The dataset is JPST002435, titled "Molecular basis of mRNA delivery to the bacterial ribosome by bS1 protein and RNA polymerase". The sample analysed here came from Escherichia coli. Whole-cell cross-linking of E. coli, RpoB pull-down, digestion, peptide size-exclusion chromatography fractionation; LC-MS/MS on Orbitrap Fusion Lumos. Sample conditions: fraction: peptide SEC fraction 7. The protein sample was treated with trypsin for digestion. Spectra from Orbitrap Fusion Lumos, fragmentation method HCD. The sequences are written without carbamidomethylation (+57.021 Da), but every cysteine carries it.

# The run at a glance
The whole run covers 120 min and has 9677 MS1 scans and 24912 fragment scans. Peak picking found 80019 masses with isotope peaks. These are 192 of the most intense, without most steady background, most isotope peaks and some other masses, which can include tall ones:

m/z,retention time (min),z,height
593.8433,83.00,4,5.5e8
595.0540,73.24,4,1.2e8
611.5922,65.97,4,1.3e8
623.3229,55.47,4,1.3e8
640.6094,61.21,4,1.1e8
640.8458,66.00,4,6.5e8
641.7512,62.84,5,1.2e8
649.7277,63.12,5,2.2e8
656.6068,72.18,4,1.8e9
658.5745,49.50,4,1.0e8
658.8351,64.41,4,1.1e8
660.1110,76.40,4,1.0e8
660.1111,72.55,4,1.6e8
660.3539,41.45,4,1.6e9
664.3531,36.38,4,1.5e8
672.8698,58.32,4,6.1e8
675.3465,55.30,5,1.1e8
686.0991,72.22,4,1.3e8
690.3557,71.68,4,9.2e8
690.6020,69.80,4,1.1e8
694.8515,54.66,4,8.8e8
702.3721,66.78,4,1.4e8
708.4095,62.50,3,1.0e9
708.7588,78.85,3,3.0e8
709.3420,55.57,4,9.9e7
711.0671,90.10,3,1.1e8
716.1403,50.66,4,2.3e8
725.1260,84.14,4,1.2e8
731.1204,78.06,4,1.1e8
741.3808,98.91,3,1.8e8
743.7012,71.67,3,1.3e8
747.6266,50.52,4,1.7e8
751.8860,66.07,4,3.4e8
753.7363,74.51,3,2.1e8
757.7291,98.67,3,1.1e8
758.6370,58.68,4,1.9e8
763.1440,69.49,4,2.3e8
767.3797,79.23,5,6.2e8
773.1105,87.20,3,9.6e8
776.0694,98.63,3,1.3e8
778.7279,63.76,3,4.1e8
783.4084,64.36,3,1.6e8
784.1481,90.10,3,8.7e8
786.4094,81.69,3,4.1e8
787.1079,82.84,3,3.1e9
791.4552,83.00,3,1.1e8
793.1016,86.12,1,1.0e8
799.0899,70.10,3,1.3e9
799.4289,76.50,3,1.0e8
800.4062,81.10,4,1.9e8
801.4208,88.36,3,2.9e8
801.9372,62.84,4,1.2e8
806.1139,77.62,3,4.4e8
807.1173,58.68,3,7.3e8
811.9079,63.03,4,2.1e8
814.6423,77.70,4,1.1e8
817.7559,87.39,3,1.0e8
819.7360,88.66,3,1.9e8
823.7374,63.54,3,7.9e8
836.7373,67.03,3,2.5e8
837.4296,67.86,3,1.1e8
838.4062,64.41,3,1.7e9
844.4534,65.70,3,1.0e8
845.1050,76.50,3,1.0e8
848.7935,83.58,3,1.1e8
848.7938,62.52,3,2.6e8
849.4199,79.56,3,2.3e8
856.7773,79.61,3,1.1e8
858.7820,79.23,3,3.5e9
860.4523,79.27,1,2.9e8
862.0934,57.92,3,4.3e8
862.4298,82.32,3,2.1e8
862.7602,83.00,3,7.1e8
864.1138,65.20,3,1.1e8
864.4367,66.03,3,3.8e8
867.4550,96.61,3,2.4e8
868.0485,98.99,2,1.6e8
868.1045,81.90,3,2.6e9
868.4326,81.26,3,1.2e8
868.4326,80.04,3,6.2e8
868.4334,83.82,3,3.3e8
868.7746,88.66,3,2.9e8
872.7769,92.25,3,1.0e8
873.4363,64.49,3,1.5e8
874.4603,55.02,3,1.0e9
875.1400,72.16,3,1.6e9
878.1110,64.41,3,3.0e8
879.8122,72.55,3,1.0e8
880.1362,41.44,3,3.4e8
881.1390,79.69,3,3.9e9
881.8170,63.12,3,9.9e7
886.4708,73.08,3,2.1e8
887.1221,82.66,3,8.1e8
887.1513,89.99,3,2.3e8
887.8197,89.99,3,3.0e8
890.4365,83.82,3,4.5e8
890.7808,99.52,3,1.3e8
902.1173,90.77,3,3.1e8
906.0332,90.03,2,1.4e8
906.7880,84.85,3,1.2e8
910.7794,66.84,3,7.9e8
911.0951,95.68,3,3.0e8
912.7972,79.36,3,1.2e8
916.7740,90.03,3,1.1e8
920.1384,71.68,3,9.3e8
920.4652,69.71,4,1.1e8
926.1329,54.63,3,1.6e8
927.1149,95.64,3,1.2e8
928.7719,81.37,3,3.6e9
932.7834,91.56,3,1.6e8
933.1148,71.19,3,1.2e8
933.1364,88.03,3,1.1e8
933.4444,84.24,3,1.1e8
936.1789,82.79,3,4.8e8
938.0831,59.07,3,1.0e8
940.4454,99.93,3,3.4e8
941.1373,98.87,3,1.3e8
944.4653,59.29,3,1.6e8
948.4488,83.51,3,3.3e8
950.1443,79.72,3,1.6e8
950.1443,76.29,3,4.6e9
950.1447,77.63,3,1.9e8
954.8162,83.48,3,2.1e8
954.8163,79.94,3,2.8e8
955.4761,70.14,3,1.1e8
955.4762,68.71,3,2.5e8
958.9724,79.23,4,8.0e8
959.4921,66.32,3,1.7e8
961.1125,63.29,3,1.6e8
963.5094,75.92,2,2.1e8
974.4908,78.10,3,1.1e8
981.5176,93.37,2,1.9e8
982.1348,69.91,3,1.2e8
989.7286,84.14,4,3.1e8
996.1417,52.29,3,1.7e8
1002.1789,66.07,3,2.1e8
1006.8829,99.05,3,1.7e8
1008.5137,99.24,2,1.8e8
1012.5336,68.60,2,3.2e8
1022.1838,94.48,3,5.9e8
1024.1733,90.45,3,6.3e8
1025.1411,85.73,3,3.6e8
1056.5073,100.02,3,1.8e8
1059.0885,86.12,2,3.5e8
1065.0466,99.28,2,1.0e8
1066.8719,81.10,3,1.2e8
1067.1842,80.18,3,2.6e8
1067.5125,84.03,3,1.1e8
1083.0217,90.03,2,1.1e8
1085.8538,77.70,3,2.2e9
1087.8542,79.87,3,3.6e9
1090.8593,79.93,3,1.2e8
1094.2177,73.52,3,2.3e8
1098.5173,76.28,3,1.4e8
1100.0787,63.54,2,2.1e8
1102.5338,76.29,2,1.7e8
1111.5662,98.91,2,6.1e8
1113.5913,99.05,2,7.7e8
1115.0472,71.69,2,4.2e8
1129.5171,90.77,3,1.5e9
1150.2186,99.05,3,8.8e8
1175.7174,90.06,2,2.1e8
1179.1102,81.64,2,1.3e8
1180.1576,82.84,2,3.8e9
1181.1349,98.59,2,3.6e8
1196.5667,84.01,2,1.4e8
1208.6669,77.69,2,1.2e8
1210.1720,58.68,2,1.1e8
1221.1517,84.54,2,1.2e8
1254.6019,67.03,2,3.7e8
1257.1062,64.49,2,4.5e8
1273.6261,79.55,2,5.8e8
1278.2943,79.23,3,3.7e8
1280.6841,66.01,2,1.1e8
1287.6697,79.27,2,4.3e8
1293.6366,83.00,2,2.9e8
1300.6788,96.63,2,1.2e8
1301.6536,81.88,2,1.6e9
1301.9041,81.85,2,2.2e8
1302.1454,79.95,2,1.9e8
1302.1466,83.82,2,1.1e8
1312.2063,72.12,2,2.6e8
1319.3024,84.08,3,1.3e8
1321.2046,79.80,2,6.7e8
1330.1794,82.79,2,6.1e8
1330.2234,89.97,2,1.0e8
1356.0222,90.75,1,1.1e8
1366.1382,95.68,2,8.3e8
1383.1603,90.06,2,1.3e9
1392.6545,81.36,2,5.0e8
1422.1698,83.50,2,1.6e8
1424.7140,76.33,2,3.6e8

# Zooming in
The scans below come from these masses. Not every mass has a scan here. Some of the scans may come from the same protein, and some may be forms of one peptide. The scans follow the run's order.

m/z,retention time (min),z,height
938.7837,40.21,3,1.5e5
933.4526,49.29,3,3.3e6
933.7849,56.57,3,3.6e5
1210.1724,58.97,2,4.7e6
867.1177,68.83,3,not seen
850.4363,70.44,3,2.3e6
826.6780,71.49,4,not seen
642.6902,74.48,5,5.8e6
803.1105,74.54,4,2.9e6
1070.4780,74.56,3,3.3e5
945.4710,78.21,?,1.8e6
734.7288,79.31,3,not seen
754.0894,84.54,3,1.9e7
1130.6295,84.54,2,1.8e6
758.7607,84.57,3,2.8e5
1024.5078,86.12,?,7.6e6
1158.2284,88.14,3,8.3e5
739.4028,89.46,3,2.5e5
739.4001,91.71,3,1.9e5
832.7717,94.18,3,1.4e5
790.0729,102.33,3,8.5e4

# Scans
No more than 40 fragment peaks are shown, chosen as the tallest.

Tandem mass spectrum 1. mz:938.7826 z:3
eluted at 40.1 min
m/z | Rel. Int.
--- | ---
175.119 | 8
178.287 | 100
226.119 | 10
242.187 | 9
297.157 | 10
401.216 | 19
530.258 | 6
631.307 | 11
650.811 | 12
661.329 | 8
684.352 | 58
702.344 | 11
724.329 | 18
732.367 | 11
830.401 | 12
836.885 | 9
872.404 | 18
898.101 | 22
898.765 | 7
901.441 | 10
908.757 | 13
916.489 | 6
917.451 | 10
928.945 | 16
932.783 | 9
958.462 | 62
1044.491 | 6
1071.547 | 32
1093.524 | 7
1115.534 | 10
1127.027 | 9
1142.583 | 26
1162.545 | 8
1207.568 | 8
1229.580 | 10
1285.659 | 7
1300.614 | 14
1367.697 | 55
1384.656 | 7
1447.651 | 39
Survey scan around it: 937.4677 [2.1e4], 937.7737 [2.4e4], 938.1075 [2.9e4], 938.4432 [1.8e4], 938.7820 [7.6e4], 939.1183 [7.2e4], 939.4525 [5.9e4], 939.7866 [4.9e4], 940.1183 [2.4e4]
Proposed sequence: LLGSFNHGSMANAM[+15.9949]PQALGAQATEPER
Est. probability: 99%
Marked peaks: y1 175.119, internal PQ 226.119, internal PQA 297.157, y3 401.216, y4 530.258, y5 631.307, b13²⁺ 650.811, y13²⁺ 684.352, y6 702.344, b14²⁺ 724.329, y7 830.401, b16²⁺ 836.885, b17²⁺ 872.404, y8 901.441, precursor-CH4SO³⁺ 917.451, b18²⁺ 928.945, precursor-H2O³⁺ 932.783, y9 958.462, b10 1044.491, y10 1071.547, b11 1115.534, y11 1142.583, b24²⁺ 1207.568, b12 1229.580, b13 1300.614, y13 1367.697, b14 1447.651

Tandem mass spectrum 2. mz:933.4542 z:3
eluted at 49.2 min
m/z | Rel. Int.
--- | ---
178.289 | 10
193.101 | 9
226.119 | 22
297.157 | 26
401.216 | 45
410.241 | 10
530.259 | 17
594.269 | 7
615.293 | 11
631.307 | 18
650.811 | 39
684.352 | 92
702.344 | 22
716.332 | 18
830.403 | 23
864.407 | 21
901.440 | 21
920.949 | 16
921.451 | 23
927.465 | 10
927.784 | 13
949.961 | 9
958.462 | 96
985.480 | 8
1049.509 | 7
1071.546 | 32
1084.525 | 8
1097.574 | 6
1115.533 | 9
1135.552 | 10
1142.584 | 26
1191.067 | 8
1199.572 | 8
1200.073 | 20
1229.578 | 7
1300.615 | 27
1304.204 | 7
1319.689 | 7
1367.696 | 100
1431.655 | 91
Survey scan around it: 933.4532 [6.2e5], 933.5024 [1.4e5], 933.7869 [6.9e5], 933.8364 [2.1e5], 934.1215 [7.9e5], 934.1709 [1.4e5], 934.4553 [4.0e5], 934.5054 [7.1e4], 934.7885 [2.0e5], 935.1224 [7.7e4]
Relative to scan 1, this peptide measures about 15.99 Da lighter. Recurring here: scan 1's y6, y7, y8, y9, y10, y11, y13 and y13²⁺. Shifted by that mass, divided by the ion's charge: scan 1's b14 to 1431.655, b14²⁺ to 716.332, b17²⁺ to 864.407, b18²⁺ to 920.949, b24²⁺ to 1199.572.
Proposed sequence: LLGSFNHGSMANAMPQALGAQATEPER
Est. probability: 99%
Marked peaks: internal PQ 226.119, internal PQA 297.157, y3 401.216, internal PQAL 410.241, y4 530.259, b12²⁺ 615.293, y5 631.307, b13²⁺ 650.811, y13²⁺ 684.352, y6 702.344, b14²⁺ 716.332, y7 830.403, b17²⁺ 864.407, y8 901.440, b18²⁺ 920.949, b18²⁺ iso1 921.451, precursor-NH3³⁺ 927.784, y9 958.462, y10 1071.546, b22²⁺ 1084.525, b11 1115.533, y11 1142.584, b24-NH3²⁺ 1191.067, b24²⁺ 1199.572, b24²⁺ iso1 1200.073, b12 1229.578, b13 1300.615, y13 1367.696, b14 1431.655

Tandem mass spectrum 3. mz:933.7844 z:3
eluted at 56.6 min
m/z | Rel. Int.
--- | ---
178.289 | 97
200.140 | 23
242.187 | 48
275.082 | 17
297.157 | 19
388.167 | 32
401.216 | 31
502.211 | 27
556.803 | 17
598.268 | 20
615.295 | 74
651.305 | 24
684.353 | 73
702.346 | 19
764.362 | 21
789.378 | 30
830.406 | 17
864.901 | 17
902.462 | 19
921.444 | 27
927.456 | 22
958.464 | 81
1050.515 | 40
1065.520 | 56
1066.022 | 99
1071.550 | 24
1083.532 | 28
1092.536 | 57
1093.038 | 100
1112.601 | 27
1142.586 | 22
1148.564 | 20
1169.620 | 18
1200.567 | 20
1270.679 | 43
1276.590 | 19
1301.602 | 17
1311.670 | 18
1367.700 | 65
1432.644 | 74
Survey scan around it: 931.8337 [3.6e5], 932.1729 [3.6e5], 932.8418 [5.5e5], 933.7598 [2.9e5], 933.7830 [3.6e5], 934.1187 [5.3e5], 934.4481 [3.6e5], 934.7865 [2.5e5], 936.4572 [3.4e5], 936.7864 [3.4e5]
Proposed sequence: LLGSFN[+0.9840]HGSMANAMPQALGAQATEPER
Est. probability: 35%
Other candidates: LLGSFNHGSMAN[+0.9840]AMPQALGAQATEPER 35%
Marked peaks under the best match: internal PQA 297.157, internal MANA 388.167, y3 401.216, b13²⁺ 651.305, y13²⁺ 684.353, y6 702.346, y7 830.406, b17²⁺ 864.901, b18²⁺ 921.444, y9 958.464, y10 1071.550, y11 1142.586, b13 1301.602, y13 1367.700, b14 1432.644

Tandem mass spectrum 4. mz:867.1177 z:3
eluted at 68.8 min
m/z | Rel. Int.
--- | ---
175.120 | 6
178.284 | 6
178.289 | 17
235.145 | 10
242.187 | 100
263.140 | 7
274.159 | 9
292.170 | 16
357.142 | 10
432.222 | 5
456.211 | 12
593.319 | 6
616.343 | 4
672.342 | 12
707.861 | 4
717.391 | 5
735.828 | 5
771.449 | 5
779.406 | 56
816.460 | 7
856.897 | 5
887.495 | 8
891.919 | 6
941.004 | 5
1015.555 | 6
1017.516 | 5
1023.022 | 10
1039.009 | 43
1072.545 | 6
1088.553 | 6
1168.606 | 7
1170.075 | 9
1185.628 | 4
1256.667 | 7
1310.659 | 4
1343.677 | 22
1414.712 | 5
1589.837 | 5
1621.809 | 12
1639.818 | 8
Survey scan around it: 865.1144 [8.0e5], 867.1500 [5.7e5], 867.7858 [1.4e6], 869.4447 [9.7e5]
Proposed sequence: QAVVAAAAGADFIAPSAAMDGQVQAIR
Est. probability: 90%
Marked peaks: y1 175.120, y13²⁺ 672.342, y14²⁺ 707.861, y7 771.449, y9 1017.516, b12 1072.545, y10 1088.553, b13-NH3 1168.606, b13 1185.628, b14 1256.667, y13 1343.677, y14 1414.712

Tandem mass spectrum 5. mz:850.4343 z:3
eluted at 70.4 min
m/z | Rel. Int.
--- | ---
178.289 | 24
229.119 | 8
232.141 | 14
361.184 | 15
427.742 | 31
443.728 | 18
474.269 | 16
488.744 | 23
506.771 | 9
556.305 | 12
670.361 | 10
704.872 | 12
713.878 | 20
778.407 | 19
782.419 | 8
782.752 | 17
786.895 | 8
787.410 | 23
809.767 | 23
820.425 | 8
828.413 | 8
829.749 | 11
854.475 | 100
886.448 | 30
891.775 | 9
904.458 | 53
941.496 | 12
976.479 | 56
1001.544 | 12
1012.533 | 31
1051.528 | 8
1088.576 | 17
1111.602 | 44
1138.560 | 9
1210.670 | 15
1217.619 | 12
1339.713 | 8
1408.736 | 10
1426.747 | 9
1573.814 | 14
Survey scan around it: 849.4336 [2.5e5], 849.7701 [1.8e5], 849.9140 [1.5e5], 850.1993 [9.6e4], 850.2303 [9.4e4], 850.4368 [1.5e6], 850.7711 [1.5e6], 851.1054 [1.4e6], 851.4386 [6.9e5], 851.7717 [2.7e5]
Proposed sequence: unidentified

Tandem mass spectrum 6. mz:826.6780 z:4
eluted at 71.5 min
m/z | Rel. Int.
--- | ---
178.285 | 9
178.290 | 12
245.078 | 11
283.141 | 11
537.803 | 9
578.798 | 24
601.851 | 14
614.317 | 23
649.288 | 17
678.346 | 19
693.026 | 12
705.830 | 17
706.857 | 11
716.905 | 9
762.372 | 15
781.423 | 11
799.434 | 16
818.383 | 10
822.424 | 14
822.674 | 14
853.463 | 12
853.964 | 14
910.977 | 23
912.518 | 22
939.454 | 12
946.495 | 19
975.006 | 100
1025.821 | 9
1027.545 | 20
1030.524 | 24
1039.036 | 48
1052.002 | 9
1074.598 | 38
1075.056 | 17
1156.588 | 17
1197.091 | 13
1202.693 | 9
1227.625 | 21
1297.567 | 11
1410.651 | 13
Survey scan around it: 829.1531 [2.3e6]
Proposed sequence: EAIRESLLDEAQGADCLMVKPAGAYLDIVR
Est. probability: 90%
Marked peaks: internal DE 245.078, y10²⁺ 537.803, b10²⁺ 578.798, y11²⁺ 601.851, b11²⁺ 614.317, b12²⁺ 678.346, y19³⁺ 693.026, b13²⁺ 706.857, y13²⁺ 716.905, b7-H2O 781.423, b7 799.434, precursor-NH3⁴⁺ 822.424, precursor-NH3⁴⁺ iso1 822.674, y15²⁺ 853.463, y15²⁺ iso1 853.964, y16²⁺ 910.977, b8 912.518, y17²⁺ 946.495, y18²⁺ 975.006, b9 1027.545, y19-NH3²⁺ 1030.524, y19²⁺ 1039.036, y10 1074.598, b10 1156.588, y11 1202.693, b11 1227.625

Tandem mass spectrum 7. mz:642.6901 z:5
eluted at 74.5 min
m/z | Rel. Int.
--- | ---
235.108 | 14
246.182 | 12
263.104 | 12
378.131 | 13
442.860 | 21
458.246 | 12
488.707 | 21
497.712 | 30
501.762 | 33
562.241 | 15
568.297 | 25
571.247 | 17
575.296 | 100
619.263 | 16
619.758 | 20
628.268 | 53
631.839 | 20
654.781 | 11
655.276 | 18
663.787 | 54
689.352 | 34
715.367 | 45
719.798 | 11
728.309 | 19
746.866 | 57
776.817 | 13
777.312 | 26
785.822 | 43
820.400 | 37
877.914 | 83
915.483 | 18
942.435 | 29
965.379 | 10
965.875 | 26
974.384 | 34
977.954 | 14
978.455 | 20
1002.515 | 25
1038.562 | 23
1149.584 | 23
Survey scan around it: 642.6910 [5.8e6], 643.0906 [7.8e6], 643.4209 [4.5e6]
Proposed sequence: QFHHGDGQSFNAEDFDDIFSSIFGQHAR
Est. probability: 99%
Marked peaks: internal SF 235.108, internal DF 263.104, internal DFD 378.131, b12³⁺ 442.860, y8²⁺ 458.246, b9-H2O²⁺ 488.707, b9²⁺ 497.712, y9²⁺ 501.762, b10-H2O²⁺ 562.241, y5 568.297, b10²⁺ 571.247, y10²⁺ 575.296, b11-H2O²⁺ 619.263, b11-NH3²⁺ 619.758, b11²⁺ 628.268, y11²⁺ 631.839, b12-H2O²⁺ 654.781, b12-NH3²⁺ 655.276, b12²⁺ 663.787, y12²⁺ 689.352, y6 715.367, b13-NH3²⁺ 719.798, b13²⁺ 728.309, y13²⁺ 746.866, b14-H2O²⁺ 776.817, b14-NH3²⁺ 777.312, b14²⁺ 785.822, y14²⁺ 820.400, y15²⁺ 877.914, y8 915.483, y16²⁺ 942.435, b17-H2O²⁺ 965.379, b17-NH3²⁺ 965.875, b17²⁺ 974.384, y17²⁺ 977.954, y17²⁺ iso1 978.455, y9 1002.515, y10 1149.584

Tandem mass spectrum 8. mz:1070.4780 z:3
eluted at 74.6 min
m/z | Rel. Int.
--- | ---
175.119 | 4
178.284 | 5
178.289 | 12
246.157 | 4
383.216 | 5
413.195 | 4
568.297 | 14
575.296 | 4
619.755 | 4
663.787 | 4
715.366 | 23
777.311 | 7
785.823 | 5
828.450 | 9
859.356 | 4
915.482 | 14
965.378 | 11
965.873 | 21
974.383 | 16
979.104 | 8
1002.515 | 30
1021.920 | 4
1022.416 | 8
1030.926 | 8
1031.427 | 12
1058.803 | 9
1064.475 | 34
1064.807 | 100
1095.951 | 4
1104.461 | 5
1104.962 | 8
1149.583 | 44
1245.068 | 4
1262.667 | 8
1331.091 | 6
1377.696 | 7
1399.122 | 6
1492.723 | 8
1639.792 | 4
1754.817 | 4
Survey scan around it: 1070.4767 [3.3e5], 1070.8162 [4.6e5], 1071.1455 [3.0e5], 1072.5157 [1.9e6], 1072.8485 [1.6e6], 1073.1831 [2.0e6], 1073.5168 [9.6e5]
Same neutral mass as scan 7, at another charge and at about the same time. The peaks in common include that scan's b14²⁺, b17²⁺, y5, y6, y8, y9, y10 and y10²⁺.
Proposed sequence: QFHHGDGQSFNAEDFDDIFSSIFGQHAR
Est. probability: 98%
Marked peaks: y1 175.119, y2 246.157, y3 383.216, b3 413.195, y5 568.297, y10²⁺ 575.296, b11-NH3²⁺ 619.755, b12²⁺ 663.787, y6 715.366, b14-NH3²⁺ 777.311, b14²⁺ 785.823, y7 828.450, b15²⁺ 859.356, y8 915.482, b17-H2O²⁺ 965.378, b17-NH3²⁺ 965.873, b17²⁺ 974.383, y9 1002.515, b18-H2O²⁺ 1021.920, b18-NH3²⁺ 1022.416, b18²⁺ 1030.926, b18²⁺ iso1 1031.427, precursor-H2O³⁺ 1064.475, precursor-NH3³⁺ 1064.807, b19-NH3²⁺ 1095.951, b19²⁺ 1104.461, b19²⁺ iso1 1104.962, y10 1149.583, y11 1262.667, y12 1377.696, y25²⁺ 1399.122, y13 1492.723, y14 1639.792, y15 1754.817

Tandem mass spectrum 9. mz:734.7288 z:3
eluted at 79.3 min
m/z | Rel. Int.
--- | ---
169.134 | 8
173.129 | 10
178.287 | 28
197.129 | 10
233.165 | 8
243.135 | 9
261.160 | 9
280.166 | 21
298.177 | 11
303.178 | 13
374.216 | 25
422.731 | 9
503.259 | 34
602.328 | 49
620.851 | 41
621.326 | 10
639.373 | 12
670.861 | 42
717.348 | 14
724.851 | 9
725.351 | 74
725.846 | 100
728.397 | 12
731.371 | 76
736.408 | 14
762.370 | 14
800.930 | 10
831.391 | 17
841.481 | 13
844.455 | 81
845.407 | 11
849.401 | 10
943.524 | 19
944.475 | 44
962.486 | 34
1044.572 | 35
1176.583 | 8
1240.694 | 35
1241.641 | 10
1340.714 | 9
Proposed sequence: IFTEDGVSIPVTVIEVEANR[+14.0157]
Est. probability: 85%
Marked peaks: internal PV-CO 169.134, internal PV 197.129, a2 233.165, internal IE 243.135, b2 261.160, internal SIP-H2O 280.166, internal SIP 298.177, y2 303.178, y3 374.216, y7²⁺ 422.731, y4 503.259, y5 602.328, y11²⁺ 620.851, internal PVTVIE 639.373, y6 731.371, b7 762.370, b8-H2O 831.391, y7 844.455, b8 849.401, y8 943.524, b9-H2O 944.475, b9 962.486, y9 1044.572, y11 1240.694, b12-H2O 1241.641, b13-H2O 1340.714

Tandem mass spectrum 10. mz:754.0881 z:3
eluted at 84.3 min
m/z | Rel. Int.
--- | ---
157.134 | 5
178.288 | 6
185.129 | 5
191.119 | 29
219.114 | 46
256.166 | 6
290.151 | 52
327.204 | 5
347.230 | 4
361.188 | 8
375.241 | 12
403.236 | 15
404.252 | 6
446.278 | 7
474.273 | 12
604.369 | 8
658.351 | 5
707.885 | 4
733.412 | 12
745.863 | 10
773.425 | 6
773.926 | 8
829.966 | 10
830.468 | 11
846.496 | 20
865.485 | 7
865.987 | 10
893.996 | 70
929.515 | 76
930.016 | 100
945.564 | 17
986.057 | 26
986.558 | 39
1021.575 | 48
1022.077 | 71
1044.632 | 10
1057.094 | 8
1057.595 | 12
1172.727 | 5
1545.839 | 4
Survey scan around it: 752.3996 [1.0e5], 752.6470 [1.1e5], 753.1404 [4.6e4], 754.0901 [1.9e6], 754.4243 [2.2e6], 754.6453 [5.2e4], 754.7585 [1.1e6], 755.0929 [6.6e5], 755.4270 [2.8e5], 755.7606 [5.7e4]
Proposed sequence: FAALAGAIDEEKVVLESLGSIK
Est. probability: 99%
Marked peaks: internal AL-CO 157.134, internal AL 185.129, a2 191.119, b2 219.114, internal AAL 256.166, b3 290.151, internal AALA 327.204, y3 347.230, a4 375.241, b4 403.236, y4 404.252, a5 446.278, b5 474.273, y6 604.369, b13²⁺ 658.351, b14²⁺ 707.885, y7 733.412, y14²⁺ 773.425, y14²⁺ iso1 773.926, y15²⁺ 829.966, y15²⁺ iso1 830.468, y8 846.496, y16²⁺ 865.485, y16²⁺ iso1 865.987, y17²⁺ 893.996, y18²⁺ 929.515, y18²⁺ iso1 930.016, y9 945.564, y19²⁺ 986.057, y19²⁺ iso1 986.558, y20²⁺ 1021.575, y20²⁺ iso1 1022.077, y10 1044.632, y21²⁺ 1057.094, y21²⁺ iso1 1057.595, y11 1172.727, y14 1545.839

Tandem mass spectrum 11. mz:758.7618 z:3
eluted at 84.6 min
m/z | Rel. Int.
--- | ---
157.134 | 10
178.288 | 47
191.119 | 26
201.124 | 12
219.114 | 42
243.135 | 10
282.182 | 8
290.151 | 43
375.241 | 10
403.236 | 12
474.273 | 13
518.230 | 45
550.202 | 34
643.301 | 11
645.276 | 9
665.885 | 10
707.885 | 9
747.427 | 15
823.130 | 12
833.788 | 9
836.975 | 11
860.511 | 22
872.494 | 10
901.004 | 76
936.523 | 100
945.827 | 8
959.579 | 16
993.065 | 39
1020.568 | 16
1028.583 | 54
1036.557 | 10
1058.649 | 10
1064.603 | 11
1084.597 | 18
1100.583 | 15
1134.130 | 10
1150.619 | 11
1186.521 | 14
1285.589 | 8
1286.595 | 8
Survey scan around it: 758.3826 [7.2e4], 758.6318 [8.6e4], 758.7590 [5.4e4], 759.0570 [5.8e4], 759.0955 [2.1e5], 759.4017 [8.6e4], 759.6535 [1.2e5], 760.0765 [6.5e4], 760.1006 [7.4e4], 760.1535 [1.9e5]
Proposed sequence: FAALAGAIDEEKVVLE[+14.0157]SLGSIK
Est. probability: 35%
Marked peaks: a2 191.119, internal SL 201.124, b2 219.114, b3 290.151, a4 375.241, b4 403.236, b5 474.273, b14²⁺ 707.885, y7 747.427, y15²⁺ 836.975, y8 860.511, y16²⁺ 872.494, y17²⁺ 901.004, y18²⁺ 936.523, y9 959.579, y19²⁺ 993.065, y20²⁺ 1028.583, y10 1058.649

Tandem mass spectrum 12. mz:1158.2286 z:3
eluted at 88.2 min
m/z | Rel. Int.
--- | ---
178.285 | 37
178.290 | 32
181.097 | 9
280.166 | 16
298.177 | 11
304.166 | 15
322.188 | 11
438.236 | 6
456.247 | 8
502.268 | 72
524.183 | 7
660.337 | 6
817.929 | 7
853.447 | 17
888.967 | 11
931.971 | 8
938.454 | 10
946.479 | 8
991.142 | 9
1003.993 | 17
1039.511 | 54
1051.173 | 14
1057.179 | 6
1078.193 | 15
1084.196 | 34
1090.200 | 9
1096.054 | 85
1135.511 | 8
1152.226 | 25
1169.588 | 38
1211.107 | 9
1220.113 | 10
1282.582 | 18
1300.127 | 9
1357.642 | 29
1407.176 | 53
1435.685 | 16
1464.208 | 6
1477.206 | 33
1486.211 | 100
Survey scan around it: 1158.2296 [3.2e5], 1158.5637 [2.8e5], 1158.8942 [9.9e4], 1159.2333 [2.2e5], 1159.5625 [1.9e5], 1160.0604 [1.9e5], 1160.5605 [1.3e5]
Proposed sequence: AIHPQYLAQQISHFAADDAIFTCDVGTPTVW
Est. probability: 99%
Marked peaks: internal PTV-H2O 280.166, internal PTV 298.177, y2 304.166, b3 322.188, y4 502.268, internal FTCD 524.183, y6 660.337, b14²⁺ 817.929, b15²⁺ 853.447, b16²⁺ 888.967, b17²⁺ 946.479, b18²⁺ 1003.993, b19²⁺ 1039.511, y28³⁺ 1051.173, b20²⁺ 1096.054, y10 1135.511, precursor-H2O³⁺ 1152.226, b21²⁺ 1169.588, b22-H2O²⁺ 1211.107, b22²⁺ 1220.113, y11 1282.582, b23²⁺ 1300.127, b24²⁺ 1357.642, b25²⁺ 1407.176, b26²⁺ 1435.685, b27-H2O²⁺ 1477.206, b27²⁺ 1486.211

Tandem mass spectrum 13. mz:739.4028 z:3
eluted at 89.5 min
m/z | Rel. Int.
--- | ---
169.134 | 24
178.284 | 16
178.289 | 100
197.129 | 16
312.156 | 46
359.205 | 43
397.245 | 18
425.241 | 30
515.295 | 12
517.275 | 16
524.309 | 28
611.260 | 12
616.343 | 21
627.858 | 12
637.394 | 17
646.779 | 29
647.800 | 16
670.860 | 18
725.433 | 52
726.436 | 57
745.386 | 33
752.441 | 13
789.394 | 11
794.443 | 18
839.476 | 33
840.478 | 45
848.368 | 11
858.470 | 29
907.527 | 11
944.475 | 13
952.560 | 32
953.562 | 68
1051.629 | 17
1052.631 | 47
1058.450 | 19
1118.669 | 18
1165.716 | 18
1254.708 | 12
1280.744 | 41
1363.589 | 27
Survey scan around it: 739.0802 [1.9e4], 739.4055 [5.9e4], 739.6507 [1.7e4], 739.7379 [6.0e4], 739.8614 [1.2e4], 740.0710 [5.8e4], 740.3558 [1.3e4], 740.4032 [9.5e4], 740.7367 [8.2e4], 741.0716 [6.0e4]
Proposed sequence: IFTEDGVSIPVTVIEVE[+14.0157]ANR[+14.0157]
Est. probability: 40%
Marked peaks: y4 517.275, y5 616.343, y11²⁺ 627.858, y6 745.386, y7 858.470, b9-H2O 944.475, y11 1254.708

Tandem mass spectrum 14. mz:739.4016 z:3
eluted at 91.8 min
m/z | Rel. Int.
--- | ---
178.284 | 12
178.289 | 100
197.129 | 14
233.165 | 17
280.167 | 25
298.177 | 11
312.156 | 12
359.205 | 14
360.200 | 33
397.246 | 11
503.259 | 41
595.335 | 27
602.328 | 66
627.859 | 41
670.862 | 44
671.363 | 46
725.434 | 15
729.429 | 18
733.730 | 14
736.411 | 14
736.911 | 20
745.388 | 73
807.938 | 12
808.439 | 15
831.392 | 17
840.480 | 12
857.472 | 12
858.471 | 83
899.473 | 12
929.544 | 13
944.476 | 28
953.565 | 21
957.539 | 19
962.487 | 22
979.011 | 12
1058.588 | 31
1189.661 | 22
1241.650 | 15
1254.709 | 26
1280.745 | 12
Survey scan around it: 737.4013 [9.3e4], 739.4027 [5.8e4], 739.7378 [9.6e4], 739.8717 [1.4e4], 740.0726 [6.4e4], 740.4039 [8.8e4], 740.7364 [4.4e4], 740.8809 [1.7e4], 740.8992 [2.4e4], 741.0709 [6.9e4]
Proposed sequence: IFTEDGVSIPVTVIE[+14.0157]VE[+14.0157]ANR
Est. probability: 40%
Marked peaks: internal PV 197.129, a2 233.165, internal SIP-H2O 280.167, internal SIP 298.177, y3 360.200, internal VSIP 397.246, y4 503.259, y5 602.328, y11²⁺ 627.859, precursor-NH3³⁺ 733.730, y6 745.388, b8-H2O 831.392, y7 858.471, b9-H2O 944.476, y8 957.539, b9 962.487, y9 1058.588, b12-H2O 1241.650, y11 1254.709

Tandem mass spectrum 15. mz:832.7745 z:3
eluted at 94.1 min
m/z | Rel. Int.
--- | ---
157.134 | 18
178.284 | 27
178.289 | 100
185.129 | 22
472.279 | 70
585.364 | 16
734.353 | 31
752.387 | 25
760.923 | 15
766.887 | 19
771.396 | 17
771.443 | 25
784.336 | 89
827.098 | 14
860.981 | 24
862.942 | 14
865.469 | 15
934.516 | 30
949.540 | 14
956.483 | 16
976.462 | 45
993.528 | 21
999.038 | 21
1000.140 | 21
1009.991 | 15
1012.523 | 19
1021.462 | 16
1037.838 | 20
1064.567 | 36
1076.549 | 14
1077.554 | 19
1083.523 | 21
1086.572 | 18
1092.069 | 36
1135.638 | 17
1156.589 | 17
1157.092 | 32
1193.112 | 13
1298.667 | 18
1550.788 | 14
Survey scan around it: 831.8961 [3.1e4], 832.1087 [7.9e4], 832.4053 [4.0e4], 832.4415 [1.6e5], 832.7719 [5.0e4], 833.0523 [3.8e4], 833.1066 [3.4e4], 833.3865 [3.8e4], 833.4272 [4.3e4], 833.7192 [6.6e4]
Proposed sequence: LAEGEEFTVGQSISVELFADVKK
Est. probability: 90%
Marked peaks: a2 157.134, b2 185.129, y4-NH3 472.279, y14²⁺ 760.923, y21³⁺ 771.396, precursor-NH3³⁺ 827.098, y16²⁺ 860.981, y17²⁺ 934.516, y8 949.540, b9 976.462, y18²⁺ 999.038, y20²⁺ 1092.069, y10 1135.638, y21²⁺ 1156.589, y21²⁺ iso1 1157.092

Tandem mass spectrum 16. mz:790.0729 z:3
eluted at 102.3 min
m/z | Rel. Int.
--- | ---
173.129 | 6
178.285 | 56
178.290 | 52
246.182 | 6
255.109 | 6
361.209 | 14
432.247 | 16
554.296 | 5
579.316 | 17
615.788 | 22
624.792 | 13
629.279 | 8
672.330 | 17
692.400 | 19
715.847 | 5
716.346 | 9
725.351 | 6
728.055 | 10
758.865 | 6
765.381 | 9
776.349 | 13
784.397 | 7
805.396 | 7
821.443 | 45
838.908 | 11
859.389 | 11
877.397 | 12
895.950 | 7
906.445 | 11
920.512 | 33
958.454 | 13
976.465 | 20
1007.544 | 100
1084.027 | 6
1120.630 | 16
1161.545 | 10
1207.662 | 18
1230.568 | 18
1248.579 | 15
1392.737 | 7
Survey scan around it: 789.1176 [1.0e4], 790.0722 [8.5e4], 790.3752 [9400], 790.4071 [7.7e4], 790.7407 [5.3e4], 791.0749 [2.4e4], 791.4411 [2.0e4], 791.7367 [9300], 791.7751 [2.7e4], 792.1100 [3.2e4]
Compared with scan 15, the neutral mass is about 128.10 Da lighter. Shared peaks include that scan's b9. Moved by the same mass: that scan's y8 to 821.443 (y7 here), y10 to 1007.544 (y9 here).
Proposed sequence: LAEGEEFTVGQSISVELFADVK
Est. probability: 99%
Marked peaks: y2 246.182, y3 361.209, y4 432.247, y5 579.316, b6 629.279, y6 692.400, b7 776.349, precursor-NH3³⁺ 784.397, y7 821.443, b8-H2O 859.389, b8 877.397, y8 920.512, b9-H2O 958.454, b9 976.465, y9 1007.544, y20-NH3²⁺ 1084.027, y10 1120.630, b11 1161.545, y11 1207.662, b12-H2O 1230.568, b12 1248.579, y13 1392.737

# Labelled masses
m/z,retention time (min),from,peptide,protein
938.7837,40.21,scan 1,LLGSFNHGSMANAM[+15.9949]PQALGAQATEPER,poxB
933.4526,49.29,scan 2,LLGSFNHGSMANAMPQALGAQATEPER,poxB
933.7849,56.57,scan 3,LLGSFN[+0.9840]HGSMANAMPQALGAQATEPER (only a guess),"poxB, if the peptide is right"
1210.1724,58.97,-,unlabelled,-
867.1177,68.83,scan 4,QAVVAAAAGADFIAPSAAMDGQVQAIR,hemB
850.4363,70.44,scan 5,unlabelled,-
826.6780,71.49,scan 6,EAIRESLLDEAQGADCLMVKPAGAYLDIVR,hemB
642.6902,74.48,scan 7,QFHHGDGQSFNAEDFDDIFSSIFGQHAR,cbpA
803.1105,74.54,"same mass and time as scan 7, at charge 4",QFHHGDGQSFNAEDFDDIFSSIFGQHAR,cbpA
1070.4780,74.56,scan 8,QFHHGDGQSFNAEDFDDIFSSIFGQHAR,cbpA
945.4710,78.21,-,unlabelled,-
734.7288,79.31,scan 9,IFTEDGVSIPVTVIEVEANR[+14.0157],rplC
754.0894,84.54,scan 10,FAALAGAIDEEKVVLESLGSIK,hemB
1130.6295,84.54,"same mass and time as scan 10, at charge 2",FAALAGAIDEEKVVLESLGSIK,hemB
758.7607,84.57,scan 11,FAALAGAIDEEKVVLE[+14.0157]SLGSIK (only a guess),"hemB, if the peptide is right"
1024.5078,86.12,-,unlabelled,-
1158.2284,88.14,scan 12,AIHPQYLAQQISHFAADDAIFTCDVGTPTVW,poxB
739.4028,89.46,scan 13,IFTEDGVSIPVTVIEVE[+14.0157]ANR[+14.0157] (only a guess),"rplC, if the peptide is right"
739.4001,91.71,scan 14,IFTEDGVSIPVTVIE[+14.0157]VE[+14.0157]ANR (only a guess),"rplC, if the peptide is right"
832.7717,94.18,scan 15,LAEGEEFTVGQSISVELFADVKK,rplC
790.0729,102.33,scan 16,LAEGEEFTVGQSISVELFADVK,rplC

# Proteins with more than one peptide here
- Scans 1, 2 and 12: 2 peptides of Pyruvate dehydrogenase [ubiquinone] (poxB, P07003). These scans cover residues 356-386 and 399-425 of its 572 residues. Scan 3 may belong here too.
- Scans 4, 6 and 10: 3 peptides of Delta-aminolevulinic acid dehydratase (hemB, P0ACB2). These scans cover residues 150-176, 228-257 and 281-302 of its 324 residues. Scan 11 may belong here too.
- Scans 9, 15 and 16: 3 peptides of Large ribosomal subunit protein uL3 (rplC, P60440). These scans cover residues 14-33 and 84-106 of its 209 residues. Scans 13 and 14 may belong here too.